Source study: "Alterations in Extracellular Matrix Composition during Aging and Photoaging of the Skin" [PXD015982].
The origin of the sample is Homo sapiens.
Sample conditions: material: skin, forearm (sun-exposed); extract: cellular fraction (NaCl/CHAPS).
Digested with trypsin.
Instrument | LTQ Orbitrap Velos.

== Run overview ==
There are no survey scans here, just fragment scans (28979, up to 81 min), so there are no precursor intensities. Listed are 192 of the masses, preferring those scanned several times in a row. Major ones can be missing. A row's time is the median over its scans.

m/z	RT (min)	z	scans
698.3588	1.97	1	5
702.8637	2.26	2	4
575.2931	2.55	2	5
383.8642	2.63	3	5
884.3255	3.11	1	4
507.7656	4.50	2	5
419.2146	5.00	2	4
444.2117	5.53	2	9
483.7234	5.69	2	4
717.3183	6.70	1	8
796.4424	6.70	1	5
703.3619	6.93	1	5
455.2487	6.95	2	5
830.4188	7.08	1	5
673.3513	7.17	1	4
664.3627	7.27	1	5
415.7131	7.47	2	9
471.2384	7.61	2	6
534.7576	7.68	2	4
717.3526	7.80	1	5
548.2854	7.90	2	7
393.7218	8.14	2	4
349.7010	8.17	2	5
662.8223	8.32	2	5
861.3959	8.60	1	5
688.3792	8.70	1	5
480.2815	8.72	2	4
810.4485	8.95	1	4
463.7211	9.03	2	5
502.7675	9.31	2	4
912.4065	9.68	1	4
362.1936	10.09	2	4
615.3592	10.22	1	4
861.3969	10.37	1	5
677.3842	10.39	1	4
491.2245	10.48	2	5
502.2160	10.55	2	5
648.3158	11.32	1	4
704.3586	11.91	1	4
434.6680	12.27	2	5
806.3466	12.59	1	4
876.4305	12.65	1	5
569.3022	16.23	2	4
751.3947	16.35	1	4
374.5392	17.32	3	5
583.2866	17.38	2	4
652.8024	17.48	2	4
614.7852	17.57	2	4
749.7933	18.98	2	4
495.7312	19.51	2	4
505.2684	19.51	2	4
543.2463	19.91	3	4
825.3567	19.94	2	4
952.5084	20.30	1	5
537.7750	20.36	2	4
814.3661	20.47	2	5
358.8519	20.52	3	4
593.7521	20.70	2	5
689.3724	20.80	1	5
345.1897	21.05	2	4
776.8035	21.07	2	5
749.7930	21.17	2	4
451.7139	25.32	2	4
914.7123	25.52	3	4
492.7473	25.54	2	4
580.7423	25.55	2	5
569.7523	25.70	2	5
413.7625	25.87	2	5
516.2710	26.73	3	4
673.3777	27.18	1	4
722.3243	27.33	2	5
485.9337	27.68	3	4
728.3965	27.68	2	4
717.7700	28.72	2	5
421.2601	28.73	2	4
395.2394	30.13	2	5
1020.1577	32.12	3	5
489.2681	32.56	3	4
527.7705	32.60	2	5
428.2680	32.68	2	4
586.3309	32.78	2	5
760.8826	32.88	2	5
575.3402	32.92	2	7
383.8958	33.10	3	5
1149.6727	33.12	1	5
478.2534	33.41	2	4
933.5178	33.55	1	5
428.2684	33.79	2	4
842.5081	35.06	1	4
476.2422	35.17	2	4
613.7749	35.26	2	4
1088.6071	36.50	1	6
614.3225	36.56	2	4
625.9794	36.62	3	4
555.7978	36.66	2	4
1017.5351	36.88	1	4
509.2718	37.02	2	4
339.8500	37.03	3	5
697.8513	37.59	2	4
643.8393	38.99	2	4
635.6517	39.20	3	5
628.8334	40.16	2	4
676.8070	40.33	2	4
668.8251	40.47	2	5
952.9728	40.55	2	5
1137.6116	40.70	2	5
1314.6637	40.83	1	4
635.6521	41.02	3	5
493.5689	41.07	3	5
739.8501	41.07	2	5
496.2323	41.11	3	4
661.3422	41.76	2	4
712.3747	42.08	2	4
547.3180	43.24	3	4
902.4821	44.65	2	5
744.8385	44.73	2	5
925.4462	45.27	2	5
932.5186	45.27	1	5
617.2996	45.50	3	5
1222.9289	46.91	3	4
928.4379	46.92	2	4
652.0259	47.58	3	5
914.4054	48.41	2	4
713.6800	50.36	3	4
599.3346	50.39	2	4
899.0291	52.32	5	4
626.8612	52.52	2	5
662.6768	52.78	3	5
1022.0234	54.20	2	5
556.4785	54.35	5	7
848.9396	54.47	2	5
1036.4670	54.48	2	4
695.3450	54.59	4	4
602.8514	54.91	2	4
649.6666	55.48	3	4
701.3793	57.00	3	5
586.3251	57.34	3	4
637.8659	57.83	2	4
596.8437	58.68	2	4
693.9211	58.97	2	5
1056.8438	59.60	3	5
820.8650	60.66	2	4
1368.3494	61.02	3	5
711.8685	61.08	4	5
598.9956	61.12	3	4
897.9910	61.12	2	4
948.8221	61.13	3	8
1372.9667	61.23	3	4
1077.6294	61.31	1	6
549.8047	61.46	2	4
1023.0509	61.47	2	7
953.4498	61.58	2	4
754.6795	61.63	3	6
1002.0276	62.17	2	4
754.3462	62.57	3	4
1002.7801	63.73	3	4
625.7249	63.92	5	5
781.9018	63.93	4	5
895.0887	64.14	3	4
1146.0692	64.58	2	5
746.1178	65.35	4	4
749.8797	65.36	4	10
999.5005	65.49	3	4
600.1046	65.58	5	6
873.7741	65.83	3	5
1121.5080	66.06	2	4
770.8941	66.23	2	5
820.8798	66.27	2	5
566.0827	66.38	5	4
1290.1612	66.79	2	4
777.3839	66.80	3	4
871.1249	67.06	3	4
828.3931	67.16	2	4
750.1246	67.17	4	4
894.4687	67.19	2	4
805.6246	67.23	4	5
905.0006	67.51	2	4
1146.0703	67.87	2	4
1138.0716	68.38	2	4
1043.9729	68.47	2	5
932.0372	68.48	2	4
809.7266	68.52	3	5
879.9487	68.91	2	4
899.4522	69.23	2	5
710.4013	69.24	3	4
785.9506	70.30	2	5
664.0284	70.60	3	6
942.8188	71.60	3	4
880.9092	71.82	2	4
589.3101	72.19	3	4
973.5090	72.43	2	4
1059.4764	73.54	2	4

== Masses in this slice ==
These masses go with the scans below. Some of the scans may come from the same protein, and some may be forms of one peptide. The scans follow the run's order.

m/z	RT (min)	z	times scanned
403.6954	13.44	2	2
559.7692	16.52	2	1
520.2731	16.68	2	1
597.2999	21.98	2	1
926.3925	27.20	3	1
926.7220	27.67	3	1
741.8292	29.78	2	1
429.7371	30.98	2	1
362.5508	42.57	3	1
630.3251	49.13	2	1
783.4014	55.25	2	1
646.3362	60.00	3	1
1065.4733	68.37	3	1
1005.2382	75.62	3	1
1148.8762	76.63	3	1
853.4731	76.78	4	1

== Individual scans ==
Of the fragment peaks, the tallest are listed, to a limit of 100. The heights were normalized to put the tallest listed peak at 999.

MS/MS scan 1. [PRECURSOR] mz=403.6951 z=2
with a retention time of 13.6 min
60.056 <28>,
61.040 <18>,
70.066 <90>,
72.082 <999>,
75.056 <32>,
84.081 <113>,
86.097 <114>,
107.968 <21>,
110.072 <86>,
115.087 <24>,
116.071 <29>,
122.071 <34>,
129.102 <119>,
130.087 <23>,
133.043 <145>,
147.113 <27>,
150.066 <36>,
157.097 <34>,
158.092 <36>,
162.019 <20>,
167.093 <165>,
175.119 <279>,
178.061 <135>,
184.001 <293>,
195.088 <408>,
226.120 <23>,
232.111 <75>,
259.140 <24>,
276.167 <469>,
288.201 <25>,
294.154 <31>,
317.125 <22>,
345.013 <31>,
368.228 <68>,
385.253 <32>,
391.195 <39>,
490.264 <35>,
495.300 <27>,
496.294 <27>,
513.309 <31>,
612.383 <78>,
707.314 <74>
Likeliest peptide: VGC[Carbamidomethyl]VDTR 99%
Peak assignments: {"72.08": "immonium V", "276.17": "y2", "175.12": "y1", "133.04": "immonium C(cam)", "129.10": "a2", "707.31": "y6", "391.20": "y3", "158.09": "y1-NH3", "490.26": "y4", "157.10": "b2", "259.14": "y2-NH3", "317.13": "b3"}

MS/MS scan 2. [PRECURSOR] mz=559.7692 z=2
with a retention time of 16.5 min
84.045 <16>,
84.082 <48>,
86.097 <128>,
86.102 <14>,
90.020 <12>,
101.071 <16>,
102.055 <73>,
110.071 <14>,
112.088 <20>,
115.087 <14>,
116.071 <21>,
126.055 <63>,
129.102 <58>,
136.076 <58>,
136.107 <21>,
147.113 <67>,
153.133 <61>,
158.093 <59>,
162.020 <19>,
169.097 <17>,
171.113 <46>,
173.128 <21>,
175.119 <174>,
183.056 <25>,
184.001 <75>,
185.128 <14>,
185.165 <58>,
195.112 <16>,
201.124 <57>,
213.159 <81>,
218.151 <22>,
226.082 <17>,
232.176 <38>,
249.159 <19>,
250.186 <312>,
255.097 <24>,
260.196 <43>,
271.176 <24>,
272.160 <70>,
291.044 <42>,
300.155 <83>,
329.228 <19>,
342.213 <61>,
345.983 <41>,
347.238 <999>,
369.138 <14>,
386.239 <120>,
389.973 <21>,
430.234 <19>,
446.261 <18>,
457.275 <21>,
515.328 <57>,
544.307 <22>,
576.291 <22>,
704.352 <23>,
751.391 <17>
Likeliest peptide: unknown

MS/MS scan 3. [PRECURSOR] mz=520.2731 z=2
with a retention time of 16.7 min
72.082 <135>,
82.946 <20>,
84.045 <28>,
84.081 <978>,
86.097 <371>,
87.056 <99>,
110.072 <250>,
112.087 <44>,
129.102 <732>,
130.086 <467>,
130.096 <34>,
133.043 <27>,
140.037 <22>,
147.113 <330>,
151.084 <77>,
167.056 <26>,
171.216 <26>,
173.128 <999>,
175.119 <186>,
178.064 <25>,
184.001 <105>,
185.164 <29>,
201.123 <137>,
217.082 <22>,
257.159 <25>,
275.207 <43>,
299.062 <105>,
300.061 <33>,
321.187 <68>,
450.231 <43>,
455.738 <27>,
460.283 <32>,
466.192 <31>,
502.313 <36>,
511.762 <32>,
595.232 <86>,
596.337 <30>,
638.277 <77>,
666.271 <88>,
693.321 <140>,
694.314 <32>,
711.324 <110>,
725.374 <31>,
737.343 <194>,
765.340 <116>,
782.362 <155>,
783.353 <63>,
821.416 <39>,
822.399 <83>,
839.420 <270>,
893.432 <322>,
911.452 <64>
Likeliest peptide: SLNEEAVKK and a sodium ion in place of a proton (+21.982 Da), position not fixed by the fragments 90%
Peak assignments: {"173.13": "a2", "84.08": "immonium K-NH3", "129.10": "y1-H2O", "130.09": "y1-NH3", "86.10": "immonium L/I", "147.11": "y1", "893.43": "b8", "839.42": "y7", "737.34": "a7", "201.12": "b2", "72.08": "immonium V", "765.34": "b7", "87.06": "immonium N", "666.27": "b6", "595.23": "b5", "822.40": "y7-NH3", "638.28": "a6", "275.21": "y2", "821.42": "y7-H2O", "511.76": "precursor-NH3^2+", "466.19": "b4", "725.37": "y6", "84.05": "immonium E-H2O"}

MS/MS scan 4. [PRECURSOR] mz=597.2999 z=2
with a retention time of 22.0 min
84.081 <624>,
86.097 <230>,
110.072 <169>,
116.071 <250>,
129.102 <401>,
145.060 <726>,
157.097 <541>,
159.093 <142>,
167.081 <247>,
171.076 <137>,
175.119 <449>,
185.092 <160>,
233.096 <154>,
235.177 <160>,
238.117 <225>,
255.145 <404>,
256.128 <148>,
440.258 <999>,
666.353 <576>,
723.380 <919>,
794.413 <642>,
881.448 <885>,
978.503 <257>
Likeliest peptide: SGAPSAGPEPAPR 99%
Peak assignments: {"440.26": "y4", "723.38": "y7", "881.45": "y9", "145.06": "b2", "794.41": "y8", "666.35": "y6", "157.10": "PS-CO internal", "175.12": "y1", "255.15": "y2-NH3", "978.50": "y10", "167.08": "PS-H2O internal", "238.12": "APS-H2O internal", "185.09": "PS internal", "256.13": "APS internal"}

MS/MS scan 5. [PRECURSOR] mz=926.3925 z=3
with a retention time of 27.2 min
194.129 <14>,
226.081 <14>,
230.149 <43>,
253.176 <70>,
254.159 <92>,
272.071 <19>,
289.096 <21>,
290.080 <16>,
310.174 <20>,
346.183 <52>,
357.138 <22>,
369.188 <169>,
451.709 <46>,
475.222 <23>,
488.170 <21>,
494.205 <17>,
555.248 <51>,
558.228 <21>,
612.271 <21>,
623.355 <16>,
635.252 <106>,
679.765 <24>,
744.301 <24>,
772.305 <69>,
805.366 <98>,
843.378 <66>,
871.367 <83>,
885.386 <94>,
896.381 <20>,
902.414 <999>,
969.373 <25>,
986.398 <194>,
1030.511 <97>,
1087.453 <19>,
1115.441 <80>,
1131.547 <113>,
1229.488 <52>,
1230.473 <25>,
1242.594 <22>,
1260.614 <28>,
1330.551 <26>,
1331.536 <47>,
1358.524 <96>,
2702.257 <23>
Likeliest peptide: RPDGEGC[Carbamidomethyl]VDENEC[Carbamidomethyl]QTKPGIC[Carbamidomethyl]ENGR 99%
Peak assignments: {"902.41": "y8", "986.40": "b9", "369.19": "b3", "1131.55": "y10", "635.25": "y5", "805.37": "y7", "1030.51": "y9", "1358.52": "b12", "885.39": "y8-NH3", "254.16": "b2", "871.37": "b8", "1115.44": "b10", "772.31": "b7", "843.38": "a8", "346.18": "y3", "1229.49": "b11", "555.25": "b5", "451.71": "y8^2+", "230.15": "TK internal", "969.37": "b9-NH3", "679.77": "b12^2+", "475.22": "y4", "1242.59": "y11-NH3", "612.27": "b6", "558.23": "b10^2+", "289.10": "C[Carbamidomethyl]Q internal", "896.38": "y15^2+", "272.07": "EC[Carbamidomethyl]-H2O internal", "290.08": "EC[Carbamidomethyl] internal"}

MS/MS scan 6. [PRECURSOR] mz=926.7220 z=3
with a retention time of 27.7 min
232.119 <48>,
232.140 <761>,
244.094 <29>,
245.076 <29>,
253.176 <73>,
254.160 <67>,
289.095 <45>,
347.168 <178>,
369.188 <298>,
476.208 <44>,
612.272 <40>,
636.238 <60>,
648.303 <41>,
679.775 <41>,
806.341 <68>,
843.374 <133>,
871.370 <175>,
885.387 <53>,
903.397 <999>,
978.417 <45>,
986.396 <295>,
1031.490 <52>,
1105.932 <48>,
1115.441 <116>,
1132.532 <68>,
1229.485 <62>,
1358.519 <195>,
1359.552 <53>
Relative to scan 5, this peptide measures about 0.99 Da heavier. The peaks in common include that scan's b2, b3, b6, b8, b9, b10, b11 and b12. Shifted by that mass: scan 5's y3 to 347.17, y4 to 476.21, y5 to 636.24, y7 to 806.34, y8 to 903.40.
Likeliest peptide: RPDGEGC[Carbamidomethyl]VDENEC[Carbamidomethyl]QTKPGIC[Carbamidomethyl]EN[Deamidated]GR 99%
Peak assignments: {"903.40": "y8", "232.14": "y2", "369.19": "b3", "986.40": "b9", "1358.52": "b12", "347.17": "y3", "871.37": "b8", "843.37": "a8", "1115.44": "b10", "806.34": "y7", "1132.53": "y10", "254.16": "b2", "1229.49": "b11", "636.24": "y5", "885.39": "y8-H2O", "1031.49": "y9", "289.10": "C[Carbamidomethyl]Q internal", "476.21": "y4", "612.27": "b6", "245.08": "DE internal", "244.09": "EN internal"}

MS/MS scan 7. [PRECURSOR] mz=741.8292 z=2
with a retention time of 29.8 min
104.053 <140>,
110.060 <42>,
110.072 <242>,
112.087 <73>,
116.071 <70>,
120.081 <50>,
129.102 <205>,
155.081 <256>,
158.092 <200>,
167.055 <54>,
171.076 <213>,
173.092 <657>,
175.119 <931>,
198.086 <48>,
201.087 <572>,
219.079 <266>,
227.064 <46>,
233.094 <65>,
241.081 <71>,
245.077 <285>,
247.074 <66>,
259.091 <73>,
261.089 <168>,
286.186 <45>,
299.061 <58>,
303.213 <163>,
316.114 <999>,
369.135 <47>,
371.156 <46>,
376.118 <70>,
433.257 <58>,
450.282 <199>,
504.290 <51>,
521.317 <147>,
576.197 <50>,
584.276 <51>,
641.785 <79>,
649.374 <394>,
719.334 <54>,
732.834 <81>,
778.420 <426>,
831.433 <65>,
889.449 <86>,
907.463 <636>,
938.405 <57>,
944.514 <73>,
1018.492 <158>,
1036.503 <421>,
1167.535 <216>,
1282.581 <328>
Likeliest peptide: AEDMEEEQAFKR 99%
Peak assignments: {"316.11": "b3", "175.12": "y1", "173.09": "a2", "907.46": "y7", "201.09": "b2", "778.42": "y6", "1036.50": "y8", "649.37": "y5", "1282.58": "y10", "245.08": "ED internal", "219.08": "DM-CO internal", "1167.54": "y9", "158.09": "y1-NH3", "450.28": "y3", "261.09": "ME internal", "303.21": "y2", "1018.49": "y8-H2O", "521.32": "y4", "104.05": "immonium M", "889.45": "y7-H2O", "641.79": "y10^2+", "112.09": "immonium R-NH3", "259.09": "EE internal", "241.08": "EE-H2O internal", "376.12": "EDM internal", "247.07": "DM internal", "233.09": "ME-CO internal", "433.26": "y3-NH3", "504.29": "y4-NH3", "584.28": "y9^2+", "576.20": "b5", "120.08": "immonium F", "227.06": "ED-H2O internal", "286.19": "y2-NH3"}

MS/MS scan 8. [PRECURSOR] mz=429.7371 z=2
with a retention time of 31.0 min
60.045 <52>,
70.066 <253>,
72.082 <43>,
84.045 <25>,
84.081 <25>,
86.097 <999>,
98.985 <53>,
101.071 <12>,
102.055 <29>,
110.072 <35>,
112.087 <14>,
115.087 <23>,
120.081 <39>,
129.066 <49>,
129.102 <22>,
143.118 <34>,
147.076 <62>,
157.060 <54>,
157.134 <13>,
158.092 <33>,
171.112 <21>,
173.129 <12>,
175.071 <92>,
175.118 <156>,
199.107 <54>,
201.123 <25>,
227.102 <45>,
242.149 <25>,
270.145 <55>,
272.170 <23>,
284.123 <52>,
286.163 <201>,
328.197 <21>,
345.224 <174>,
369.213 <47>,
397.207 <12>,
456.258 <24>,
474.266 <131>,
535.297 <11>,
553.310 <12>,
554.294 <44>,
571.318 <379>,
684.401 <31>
Likeliest peptide: SSLPEGIR 85%; LSSPTTPR 10%
More than one sequence is compatible with the scan.
Peak assignments (top candidate): {"86.10": "immonium L/I", "571.32": "y5", "70.07": "immonium P", "286.16": "y5^2+", "345.22": "y3", "175.12": "y1", "474.27": "y4", "175.07": "b2", "147.08": "a2", "270.15": "b3-H2O", "199.11": "PE-CO internal", "157.06": "b2-H2O", "60.05": "a1", "284.12": "PEG internal", "227.10": "PE internal", "554.29": "y5-NH3", "143.12": "GI-CO internal", "158.09": "y1-NH3", "684.40": "y6", "102.06": "immonium E", "84.05": "immonium E-H2O", "201.12": "SL internal", "456.26": "y4-H2O", "171.11": "GI internal", "328.20": "y3-NH3", "112.09": "immonium R-NH3", "397.21": "LPEG internal", "553.31": "y5-H2O", "173.13": "SL-CO internal"}

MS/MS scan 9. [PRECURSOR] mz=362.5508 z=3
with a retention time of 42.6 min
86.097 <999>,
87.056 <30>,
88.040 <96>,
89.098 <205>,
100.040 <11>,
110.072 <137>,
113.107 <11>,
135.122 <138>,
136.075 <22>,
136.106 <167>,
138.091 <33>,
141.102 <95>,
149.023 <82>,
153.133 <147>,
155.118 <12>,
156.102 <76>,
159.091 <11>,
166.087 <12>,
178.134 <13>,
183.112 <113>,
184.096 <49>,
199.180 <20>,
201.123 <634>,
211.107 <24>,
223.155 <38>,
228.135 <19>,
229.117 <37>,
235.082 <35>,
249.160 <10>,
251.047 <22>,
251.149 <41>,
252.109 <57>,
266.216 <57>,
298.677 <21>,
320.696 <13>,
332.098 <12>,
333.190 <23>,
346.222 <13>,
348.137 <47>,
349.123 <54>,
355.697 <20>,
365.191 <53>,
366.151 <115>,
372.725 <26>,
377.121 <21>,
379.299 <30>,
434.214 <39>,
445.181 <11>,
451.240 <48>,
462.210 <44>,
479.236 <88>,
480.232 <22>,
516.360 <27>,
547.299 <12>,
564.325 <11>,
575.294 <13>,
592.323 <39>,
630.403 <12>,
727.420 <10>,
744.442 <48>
Likeliest peptide: DLLNNHILK[Label:13C(6)] 99%
Peak assignments: {"86.10": "immonium L/I", "201.12": "a2", "136.11": "y1-NH3", "153.13": "y1", "135.12": "y1-H2O", "110.07": "immonium H", "366.15": "NNH internal", "88.04": "a1", "479.24": "LNNH internal", "266.22": "y2", "252.11": "NH internal", "365.19": "NHI internal", "744.44": "y6", "251.15": "HI internal", "223.16": "HI-CO internal", "229.12": "b2", "87.06": "immonium N", "379.30": "y3", "516.36": "y4", "372.73": "y6^2+", "211.11": "b2-H2O", "228.14": "LN internal", "630.40": "y5", "727.42": "y6-NH3"}

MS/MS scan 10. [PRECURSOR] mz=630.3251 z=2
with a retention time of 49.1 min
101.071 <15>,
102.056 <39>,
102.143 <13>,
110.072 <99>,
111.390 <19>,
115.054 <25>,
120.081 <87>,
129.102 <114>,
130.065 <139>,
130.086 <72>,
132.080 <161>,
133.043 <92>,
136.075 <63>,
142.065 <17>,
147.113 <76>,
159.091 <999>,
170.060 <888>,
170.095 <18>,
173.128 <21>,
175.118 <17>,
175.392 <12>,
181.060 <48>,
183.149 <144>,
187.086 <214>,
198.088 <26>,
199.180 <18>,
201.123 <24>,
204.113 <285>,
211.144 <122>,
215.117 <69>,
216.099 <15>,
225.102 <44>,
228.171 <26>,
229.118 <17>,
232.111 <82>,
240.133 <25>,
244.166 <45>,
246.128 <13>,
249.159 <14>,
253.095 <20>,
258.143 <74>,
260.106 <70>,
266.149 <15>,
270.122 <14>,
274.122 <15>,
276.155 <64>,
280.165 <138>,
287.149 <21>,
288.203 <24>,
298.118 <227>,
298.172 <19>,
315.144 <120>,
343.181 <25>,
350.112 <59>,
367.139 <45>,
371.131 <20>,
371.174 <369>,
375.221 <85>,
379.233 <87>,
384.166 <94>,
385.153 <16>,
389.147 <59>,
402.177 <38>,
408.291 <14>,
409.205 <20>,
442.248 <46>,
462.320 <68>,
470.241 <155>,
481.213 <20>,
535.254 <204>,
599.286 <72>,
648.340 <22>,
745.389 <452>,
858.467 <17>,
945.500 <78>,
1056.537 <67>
Likeliest peptide: WQSIPLC[Carbamidomethyl]VEK 99%
Peak assignments: {"159.09": "immonium W", "745.39": "y6", "371.17": "PLC[Carbamidomethyl] internal", "298.12": "b2-NH3", "535.25": "y4", "470.24": "PLC[Carbamidomethyl]V internal", "315.14": "b2", "129.10": "y1-H2O", "384.17": "b3-H2O", "133.04": "immonium C(cam)", "375.22": "y3", "945.50": "y8", "147.11": "y1", "258.14": "y2-H2O", "130.09": "y1-NH3", "599.29": "PLC[Carbamidomethyl]VE internal", "1056.54": "y9-NH3", "276.16": "y2", "389.15": "C[Carbamidomethyl]VE internal", "102.06": "immonium E", "402.18": "b3", "648.34": "y5", "287.15": "a2", "858.47": "y7", "385.15": "b3-NH3", "101.07": "immonium Q"}

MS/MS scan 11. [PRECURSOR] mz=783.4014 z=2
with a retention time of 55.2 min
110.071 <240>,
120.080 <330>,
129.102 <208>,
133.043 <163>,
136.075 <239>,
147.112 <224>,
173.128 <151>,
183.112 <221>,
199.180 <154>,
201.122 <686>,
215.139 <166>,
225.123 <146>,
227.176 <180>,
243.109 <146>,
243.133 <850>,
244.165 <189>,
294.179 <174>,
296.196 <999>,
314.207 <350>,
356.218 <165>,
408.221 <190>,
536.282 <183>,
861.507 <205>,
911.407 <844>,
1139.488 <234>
Likeliest peptide: LSLLEVGC[Carbamidomethyl]GTGANFK 99%
Peak assignments: {"296.20": "b3-H2O", "243.13": "LE internal", "911.41": "y9", "201.12": "b2", "314.21": "b3", "120.08": "immonium F", "147.11": "y1", "183.11": "b2-H2O", "129.10": "y1-H2O", "408.22": "y3", "536.28": "y5", "227.18": "LL internal", "294.18": "y2", "215.14": "LE-CO internal", "356.22": "LLE internal", "133.04": "immonium C(cam)", "199.18": "LL-CO internal", "173.13": "a2", "243.11": "GAN internal", "225.12": "LE-H2O internal"}

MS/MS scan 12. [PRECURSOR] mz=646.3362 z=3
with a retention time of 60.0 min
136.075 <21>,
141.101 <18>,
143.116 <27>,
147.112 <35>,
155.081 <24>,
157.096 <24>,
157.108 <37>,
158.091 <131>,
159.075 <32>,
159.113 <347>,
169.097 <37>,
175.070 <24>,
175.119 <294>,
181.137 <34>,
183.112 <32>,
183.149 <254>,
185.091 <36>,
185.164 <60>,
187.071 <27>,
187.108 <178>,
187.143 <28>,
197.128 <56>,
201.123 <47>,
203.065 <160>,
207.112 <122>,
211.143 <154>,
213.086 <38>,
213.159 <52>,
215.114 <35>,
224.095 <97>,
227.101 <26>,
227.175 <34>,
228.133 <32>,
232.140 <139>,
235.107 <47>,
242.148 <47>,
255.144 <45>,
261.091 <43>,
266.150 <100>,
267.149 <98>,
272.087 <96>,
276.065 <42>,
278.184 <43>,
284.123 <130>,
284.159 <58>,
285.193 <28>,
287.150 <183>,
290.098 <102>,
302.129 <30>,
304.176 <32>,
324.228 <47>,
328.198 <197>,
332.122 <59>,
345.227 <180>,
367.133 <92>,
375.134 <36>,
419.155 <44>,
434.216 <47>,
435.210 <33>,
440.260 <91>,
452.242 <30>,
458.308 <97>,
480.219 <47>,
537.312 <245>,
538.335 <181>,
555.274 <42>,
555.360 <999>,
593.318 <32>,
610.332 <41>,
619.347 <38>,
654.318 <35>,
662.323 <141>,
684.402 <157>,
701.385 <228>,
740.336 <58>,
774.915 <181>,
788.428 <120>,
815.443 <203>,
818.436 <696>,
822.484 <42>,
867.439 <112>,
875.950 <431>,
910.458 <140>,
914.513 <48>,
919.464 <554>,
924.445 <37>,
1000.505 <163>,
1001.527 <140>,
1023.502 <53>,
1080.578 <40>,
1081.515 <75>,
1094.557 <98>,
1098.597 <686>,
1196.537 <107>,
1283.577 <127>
Likeliest peptide: VSDSFFRPSVMEPILGR 99%
Peak assignments: {"555.36": "y5", "818.44": "y14^2+", "1098.60": "y10", "919.46": "y16^2+", "875.95": "y15^2+", "159.11": "a2", "175.12": "y1", "183.15": "PI-CO internal", "701.39": "y12^2+", "815.44": "y7", "328.20": "y3-NH3", "774.92": "y13^2+", "538.34": "y5-NH3", "345.23": "y3", "187.11": "b2", "203.07": "SD internal", "684.40": "y6", "211.14": "PI internal", "910.46": "y16-H2O^2+", "232.14": "y2", "158.09": "y1-NH3", "284.12": "b3-H2O", "207.11": "SF-CO internal", "867.44": "y15-NH3^2+", "290.10": "SDS internal", "266.15": "PSV-H2O internal", "458.31": "y4", "272.09": "SDS-H2O internal", "440.26": "RPSV internal", "284.16": "PSV internal", "914.51": "y8", "235.11": "SF internal", "324.23": "PIL internal", "278.18": "y5^2+", "261.09": "ME internal", "1080.58": "y10-H2O", "169.10": "b2-H2O", "157.11": "y1-H2O", "185.09": "PS internal", "215.11": "y2-NH3", "227.18": "IL internal", "304.18": "FR internal", "227.10": "EP internal", "157.10": "PS-CO internal", "175.07": "SD-CO internal"}

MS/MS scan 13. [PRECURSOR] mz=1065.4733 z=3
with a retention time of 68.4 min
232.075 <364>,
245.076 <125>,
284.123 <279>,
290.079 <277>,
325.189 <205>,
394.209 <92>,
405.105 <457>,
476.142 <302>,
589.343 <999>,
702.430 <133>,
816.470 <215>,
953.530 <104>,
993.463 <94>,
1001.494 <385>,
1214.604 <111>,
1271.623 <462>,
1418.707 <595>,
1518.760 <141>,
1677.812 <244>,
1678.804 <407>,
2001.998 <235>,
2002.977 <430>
Likeliest peptide: AC[Carbamidomethyl]EDIDEC[Carbamidomethyl]SLPNIC[Carbamidomethyl]VFGTC[Carbamidomethyl]HNLPGLFR 90%
Peak assignments: {"589.34": "y5", "1418.71": "y12", "1271.62": "y11", "405.11": "C[Carbamidomethyl]ED internal", "1678.80": "y14 M+1", "1001.49": "y17^2+", "232.08": "b2", "476.14": "b4", "290.08": "C[Carbamidomethyl]E internal", "1677.81": "y14", "2002.00": "y17", "816.47": "y7", "325.19": "LPN internal", "702.43": "y6", "245.08": "ED internal", "1214.60": "y10", "953.53": "y8"}

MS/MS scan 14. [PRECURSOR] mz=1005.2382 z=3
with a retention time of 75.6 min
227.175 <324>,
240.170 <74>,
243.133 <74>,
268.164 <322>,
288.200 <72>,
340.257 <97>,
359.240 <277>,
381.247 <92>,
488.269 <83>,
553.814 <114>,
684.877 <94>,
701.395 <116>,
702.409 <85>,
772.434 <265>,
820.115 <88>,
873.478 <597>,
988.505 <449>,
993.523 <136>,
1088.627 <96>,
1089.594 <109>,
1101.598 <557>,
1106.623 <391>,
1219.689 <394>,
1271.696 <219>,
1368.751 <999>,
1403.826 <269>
Likeliest peptide: LLLLDLSHNSLLALEPGILDTANVEALR 99%
Peak assignments: {"1368.75": "y13", "873.48": "y8", "1101.60": "y10", "988.51": "y9", "1219.69": "b11", "1106.62": "b10", "227.18": "b2", "268.16": "PGI internal", "359.24": "y3", "1403.83": "b13", "772.43": "y7", "1271.70": "y12", "701.40": "y6", "553.81": "b10^2+", "1089.59": "b10-NH3", "340.26": "b3", "1088.63": "b10-H2O", "684.88": "y13^2+", "381.25": "PGIL internal", "702.41": "b13^2+", "243.13": "LE internal", "288.20": "y2"}

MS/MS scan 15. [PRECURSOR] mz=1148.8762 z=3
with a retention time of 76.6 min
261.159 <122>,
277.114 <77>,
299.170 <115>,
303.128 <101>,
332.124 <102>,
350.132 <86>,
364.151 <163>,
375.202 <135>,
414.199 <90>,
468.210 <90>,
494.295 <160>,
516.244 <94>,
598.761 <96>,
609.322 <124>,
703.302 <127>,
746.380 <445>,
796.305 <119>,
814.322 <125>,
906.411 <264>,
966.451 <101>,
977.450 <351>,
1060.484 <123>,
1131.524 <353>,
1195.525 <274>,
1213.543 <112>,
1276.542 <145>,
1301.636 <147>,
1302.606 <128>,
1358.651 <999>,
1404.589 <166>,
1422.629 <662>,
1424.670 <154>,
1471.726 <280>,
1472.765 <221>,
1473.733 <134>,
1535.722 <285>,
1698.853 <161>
Likeliest peptide: LDTNSDGQLDFSEFLNLIGGLAM[Oxidation]AC[Carbamidomethyl]HDSFLK 90%
Peak assignments: {"1358.65": "y13-CH4SO", "746.38": "y6", "1131.52": "y10-CH4SO", "977.45": "y8", "1535.72": "y14", "1471.73": "y14-CH4SO", "1195.53": "y10", "906.41": "y7", "1404.59": "b13-H2O", "364.15": "FSE internal", "1698.85": "y16-CH4SO", "494.30": "y4", "1276.54": "b12-NH3", "375.20": "FLN internal", "814.32": "b8-NH3", "609.32": "y5", "1060.48": "y9-CH4SO", "261.16": "FL internal", "299.17": "GQL internal", "332.12": "DFS-H2O internal", "303.13": "TNS internal", "414.20": "DGQL internal", "350.13": "DFS internal"}

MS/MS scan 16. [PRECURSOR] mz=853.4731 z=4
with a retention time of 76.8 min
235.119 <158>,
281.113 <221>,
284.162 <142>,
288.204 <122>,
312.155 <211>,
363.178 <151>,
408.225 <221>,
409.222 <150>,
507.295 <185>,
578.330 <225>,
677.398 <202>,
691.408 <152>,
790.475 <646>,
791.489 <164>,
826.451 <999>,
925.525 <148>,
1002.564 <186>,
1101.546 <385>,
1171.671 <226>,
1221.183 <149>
Likeliest peptide: LPPNVVAVPDVVQAAEDADILIFVVPHQFIGK 60%
Peak assignments: {"826.45": "y7", "790.48": "b8", "1171.67": "y10", "578.33": "PPNVVA internal", "408.23": "PPNV internal", "312.16": "VPD internal", "1002.56": "b10", "235.12": "PH internal", "691.41": "b7", "363.18": "PHQ internal", "925.53": "y8"}

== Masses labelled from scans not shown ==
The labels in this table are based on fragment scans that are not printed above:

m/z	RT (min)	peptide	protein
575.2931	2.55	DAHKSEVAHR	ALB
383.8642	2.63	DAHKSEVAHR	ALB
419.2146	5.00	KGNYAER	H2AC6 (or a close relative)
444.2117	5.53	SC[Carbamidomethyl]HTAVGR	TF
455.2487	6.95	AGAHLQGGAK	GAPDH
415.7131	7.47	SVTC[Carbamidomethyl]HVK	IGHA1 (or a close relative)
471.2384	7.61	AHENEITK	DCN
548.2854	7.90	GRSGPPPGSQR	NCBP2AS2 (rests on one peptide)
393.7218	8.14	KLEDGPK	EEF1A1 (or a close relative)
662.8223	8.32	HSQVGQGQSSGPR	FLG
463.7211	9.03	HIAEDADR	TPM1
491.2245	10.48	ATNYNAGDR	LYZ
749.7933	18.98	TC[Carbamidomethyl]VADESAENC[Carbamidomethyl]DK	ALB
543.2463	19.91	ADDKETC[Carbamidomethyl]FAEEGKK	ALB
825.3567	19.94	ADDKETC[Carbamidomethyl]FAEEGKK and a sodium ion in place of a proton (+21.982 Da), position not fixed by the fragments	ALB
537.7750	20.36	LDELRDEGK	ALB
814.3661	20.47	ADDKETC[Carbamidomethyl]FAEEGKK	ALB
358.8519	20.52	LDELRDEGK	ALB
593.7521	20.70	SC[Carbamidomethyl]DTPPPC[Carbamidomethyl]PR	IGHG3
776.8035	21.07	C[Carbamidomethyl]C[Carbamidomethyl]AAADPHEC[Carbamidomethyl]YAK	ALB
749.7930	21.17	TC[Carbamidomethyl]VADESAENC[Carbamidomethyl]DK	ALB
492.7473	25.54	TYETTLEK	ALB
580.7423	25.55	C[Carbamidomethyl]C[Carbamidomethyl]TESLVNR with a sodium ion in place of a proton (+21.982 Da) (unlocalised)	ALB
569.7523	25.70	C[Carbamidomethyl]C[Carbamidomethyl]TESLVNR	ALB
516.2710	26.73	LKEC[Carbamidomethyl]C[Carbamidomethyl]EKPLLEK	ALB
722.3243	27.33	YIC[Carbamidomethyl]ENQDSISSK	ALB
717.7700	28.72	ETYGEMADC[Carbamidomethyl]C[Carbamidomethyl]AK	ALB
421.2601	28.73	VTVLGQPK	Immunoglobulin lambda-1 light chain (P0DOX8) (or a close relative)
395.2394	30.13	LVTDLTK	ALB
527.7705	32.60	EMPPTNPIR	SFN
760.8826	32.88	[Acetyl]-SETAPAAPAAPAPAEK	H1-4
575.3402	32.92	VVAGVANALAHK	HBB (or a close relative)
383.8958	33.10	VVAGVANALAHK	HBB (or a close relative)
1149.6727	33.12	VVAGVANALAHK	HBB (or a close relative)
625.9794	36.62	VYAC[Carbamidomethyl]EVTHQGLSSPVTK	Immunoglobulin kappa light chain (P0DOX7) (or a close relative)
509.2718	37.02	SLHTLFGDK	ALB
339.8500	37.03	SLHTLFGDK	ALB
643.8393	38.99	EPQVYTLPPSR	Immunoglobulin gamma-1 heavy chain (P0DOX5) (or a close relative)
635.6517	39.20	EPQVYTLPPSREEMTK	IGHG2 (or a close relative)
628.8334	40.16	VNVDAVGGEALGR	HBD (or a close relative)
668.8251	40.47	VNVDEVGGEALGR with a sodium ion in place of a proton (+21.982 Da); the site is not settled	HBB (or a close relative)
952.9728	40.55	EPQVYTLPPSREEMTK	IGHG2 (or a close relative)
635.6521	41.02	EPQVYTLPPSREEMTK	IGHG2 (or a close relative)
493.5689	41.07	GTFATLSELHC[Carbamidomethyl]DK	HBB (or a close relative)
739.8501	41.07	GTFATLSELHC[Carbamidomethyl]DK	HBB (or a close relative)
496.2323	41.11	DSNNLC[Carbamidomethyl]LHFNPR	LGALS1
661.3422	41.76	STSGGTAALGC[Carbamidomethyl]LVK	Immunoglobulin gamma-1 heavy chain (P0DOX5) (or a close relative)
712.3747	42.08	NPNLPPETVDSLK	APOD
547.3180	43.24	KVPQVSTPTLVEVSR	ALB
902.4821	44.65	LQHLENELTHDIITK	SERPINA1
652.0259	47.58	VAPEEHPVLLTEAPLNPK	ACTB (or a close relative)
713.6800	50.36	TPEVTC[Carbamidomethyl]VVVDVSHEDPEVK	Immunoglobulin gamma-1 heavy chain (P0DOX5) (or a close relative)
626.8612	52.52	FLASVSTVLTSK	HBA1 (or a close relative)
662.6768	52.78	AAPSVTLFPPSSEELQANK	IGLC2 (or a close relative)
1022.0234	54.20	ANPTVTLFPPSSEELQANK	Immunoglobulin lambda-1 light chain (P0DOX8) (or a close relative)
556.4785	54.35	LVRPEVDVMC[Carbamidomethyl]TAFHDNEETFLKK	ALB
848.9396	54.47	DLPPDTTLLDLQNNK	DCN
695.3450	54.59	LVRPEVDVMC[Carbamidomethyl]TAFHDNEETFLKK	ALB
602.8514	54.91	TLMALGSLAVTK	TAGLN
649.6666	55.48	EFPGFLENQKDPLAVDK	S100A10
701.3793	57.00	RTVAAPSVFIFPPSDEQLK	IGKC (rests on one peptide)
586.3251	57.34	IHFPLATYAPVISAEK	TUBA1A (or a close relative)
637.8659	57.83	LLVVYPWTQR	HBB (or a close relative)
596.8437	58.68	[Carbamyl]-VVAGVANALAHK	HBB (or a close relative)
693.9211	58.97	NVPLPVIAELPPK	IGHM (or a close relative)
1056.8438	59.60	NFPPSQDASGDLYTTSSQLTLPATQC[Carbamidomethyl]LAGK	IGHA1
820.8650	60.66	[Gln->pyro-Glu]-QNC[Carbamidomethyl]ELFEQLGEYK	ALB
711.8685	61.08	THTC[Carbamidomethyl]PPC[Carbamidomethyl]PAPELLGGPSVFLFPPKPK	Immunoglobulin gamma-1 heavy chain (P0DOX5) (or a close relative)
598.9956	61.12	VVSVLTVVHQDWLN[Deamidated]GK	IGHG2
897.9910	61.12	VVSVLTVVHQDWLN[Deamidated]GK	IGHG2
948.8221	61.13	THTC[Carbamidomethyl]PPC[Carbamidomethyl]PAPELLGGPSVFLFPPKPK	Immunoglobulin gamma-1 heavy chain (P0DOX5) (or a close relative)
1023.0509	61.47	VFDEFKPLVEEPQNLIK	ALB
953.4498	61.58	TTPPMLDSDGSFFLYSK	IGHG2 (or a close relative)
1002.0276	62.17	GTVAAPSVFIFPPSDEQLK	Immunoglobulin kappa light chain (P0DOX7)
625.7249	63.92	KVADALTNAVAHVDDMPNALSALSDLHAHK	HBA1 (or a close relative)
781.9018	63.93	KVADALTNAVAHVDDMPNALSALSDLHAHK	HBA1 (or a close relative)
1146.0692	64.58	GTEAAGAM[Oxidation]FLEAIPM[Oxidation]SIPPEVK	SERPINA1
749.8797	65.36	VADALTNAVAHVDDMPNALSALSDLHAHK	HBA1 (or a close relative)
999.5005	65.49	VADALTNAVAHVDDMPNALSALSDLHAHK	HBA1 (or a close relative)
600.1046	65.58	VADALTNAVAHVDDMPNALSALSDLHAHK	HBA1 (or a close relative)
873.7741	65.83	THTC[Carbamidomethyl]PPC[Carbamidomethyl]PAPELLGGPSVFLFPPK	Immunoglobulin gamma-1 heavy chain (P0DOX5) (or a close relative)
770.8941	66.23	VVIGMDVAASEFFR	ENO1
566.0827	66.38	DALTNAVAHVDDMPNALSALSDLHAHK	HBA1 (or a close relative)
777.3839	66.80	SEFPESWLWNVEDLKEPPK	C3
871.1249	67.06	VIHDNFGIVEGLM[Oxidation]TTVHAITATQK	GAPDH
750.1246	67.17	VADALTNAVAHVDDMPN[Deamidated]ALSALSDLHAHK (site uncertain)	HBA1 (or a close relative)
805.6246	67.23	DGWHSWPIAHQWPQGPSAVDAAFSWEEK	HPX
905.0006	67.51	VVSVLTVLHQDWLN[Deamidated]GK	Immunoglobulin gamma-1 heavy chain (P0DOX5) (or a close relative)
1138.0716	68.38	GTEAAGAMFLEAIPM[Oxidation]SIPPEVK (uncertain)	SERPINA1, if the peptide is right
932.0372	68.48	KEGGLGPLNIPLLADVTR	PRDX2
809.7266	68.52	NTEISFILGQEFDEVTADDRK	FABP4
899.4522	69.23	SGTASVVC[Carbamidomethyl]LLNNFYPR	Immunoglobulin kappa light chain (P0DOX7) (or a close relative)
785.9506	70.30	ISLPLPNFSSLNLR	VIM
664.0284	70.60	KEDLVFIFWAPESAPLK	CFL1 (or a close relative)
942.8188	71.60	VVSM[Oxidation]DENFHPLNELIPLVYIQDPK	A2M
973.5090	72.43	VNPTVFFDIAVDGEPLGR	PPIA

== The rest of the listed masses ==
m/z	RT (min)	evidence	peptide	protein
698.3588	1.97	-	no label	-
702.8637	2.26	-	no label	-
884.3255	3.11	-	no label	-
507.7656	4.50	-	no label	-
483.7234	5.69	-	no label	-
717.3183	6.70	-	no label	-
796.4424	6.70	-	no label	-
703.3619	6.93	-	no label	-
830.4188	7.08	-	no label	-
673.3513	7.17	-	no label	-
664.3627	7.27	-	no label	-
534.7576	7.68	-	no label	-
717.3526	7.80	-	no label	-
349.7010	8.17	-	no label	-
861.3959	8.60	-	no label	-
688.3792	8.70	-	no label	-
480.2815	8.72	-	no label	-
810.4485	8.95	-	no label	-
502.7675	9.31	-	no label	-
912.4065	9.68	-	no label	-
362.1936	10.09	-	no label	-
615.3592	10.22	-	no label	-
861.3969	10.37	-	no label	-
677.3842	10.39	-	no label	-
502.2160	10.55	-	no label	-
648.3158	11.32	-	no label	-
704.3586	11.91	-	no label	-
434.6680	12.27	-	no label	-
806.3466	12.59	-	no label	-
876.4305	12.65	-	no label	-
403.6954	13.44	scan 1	VGC[Carbamidomethyl]VDTR	FBN1 (or a close relative)
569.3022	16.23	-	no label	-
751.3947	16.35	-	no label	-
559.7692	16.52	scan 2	no label	-
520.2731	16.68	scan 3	SLNEEAVKK with a sodium ion in place of a proton (+21.982 Da) (unlocalised)	A2M
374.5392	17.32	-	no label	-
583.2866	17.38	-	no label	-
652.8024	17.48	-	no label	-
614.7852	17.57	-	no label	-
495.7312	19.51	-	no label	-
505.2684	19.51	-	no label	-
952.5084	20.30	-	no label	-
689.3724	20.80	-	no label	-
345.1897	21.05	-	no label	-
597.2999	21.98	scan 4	SGAPSAGPEPAPR	PLIN1
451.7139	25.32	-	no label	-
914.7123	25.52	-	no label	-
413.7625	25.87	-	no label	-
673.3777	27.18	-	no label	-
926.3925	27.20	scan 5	RPDGEGC[Carbamidomethyl]VDENEC[Carbamidomethyl]QTKPGIC[Carbamidomethyl]ENGR	FBN1
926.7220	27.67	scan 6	RPDGEGC[Carbamidomethyl]VDENEC[Carbamidomethyl]QTKPGIC[Carbamidomethyl]EN[Deamidated]GR	FBN1
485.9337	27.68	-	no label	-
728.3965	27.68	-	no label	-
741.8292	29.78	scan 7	AEDMEEEQAFKR	HNRNPK
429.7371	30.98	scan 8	SSLPEGIR	-
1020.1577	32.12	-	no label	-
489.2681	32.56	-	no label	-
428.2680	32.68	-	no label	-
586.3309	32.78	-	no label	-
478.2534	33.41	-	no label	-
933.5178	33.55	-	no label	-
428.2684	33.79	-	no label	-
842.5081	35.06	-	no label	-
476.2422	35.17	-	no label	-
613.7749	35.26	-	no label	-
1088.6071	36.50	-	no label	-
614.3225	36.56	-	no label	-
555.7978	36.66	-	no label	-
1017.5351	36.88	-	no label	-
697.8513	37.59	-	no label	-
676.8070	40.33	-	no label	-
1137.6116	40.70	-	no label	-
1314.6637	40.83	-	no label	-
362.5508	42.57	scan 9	DLLNNHILK[Label:13C(6)]	TGFBI
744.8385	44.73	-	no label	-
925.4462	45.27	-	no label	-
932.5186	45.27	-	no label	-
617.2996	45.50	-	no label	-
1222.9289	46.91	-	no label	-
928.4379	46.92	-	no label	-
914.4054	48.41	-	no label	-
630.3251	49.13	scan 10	WQSIPLC[Carbamidomethyl]VEK	CFH
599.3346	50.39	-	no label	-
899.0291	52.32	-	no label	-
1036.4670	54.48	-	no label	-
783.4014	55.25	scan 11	LSLLEVGC[Carbamidomethyl]GTGANFK	TMT1A
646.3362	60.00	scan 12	VSDSFFRPSVMEPILGR	PLIN1
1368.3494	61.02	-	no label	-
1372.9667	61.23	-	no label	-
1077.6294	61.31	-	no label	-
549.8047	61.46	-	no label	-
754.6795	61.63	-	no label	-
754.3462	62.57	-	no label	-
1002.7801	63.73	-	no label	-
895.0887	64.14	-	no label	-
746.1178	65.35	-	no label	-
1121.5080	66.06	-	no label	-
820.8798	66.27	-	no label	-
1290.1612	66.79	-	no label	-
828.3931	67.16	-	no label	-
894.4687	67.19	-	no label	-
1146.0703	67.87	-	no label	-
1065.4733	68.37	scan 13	AC[Carbamidomethyl]EDIDEC[Carbamidomethyl]SLPNIC[Carbamidomethyl]VFGTC[Carbamidomethyl]HNLPGLFR	FBN1
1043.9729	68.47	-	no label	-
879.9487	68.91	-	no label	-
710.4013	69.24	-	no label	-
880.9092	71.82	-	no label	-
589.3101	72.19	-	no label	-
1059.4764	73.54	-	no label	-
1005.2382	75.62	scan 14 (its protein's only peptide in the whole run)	LLLLDLSHNSLLALEPGILDTANVEALR	VASN (rests on one peptide)
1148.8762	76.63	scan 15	LDTNSDGQLDFSEFLNLIGGLAM[Oxidation]AC[Carbamidomethyl]HDSFLK	S100A11
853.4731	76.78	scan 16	LPPNVVAVPDVVQAAEDADILIFVVPHQFIGK (uncertain)	GPD1, if the peptide is right

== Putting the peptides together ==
- Scans 1, 5, 6 and 13: 3 peptides of Fibrillin-1 (FBN1, P35555). These scans cover residues 1443-1469, 1524-1530 and 2283-2306 of its 2871 residues. 1 of the peptides could also come from a close relative.
- Scans 4 and 12: 2 peptides of Perilipin-1 (PLIN1, O60240). These scans cover residues 436-448 and 496-512 of its 522 residues.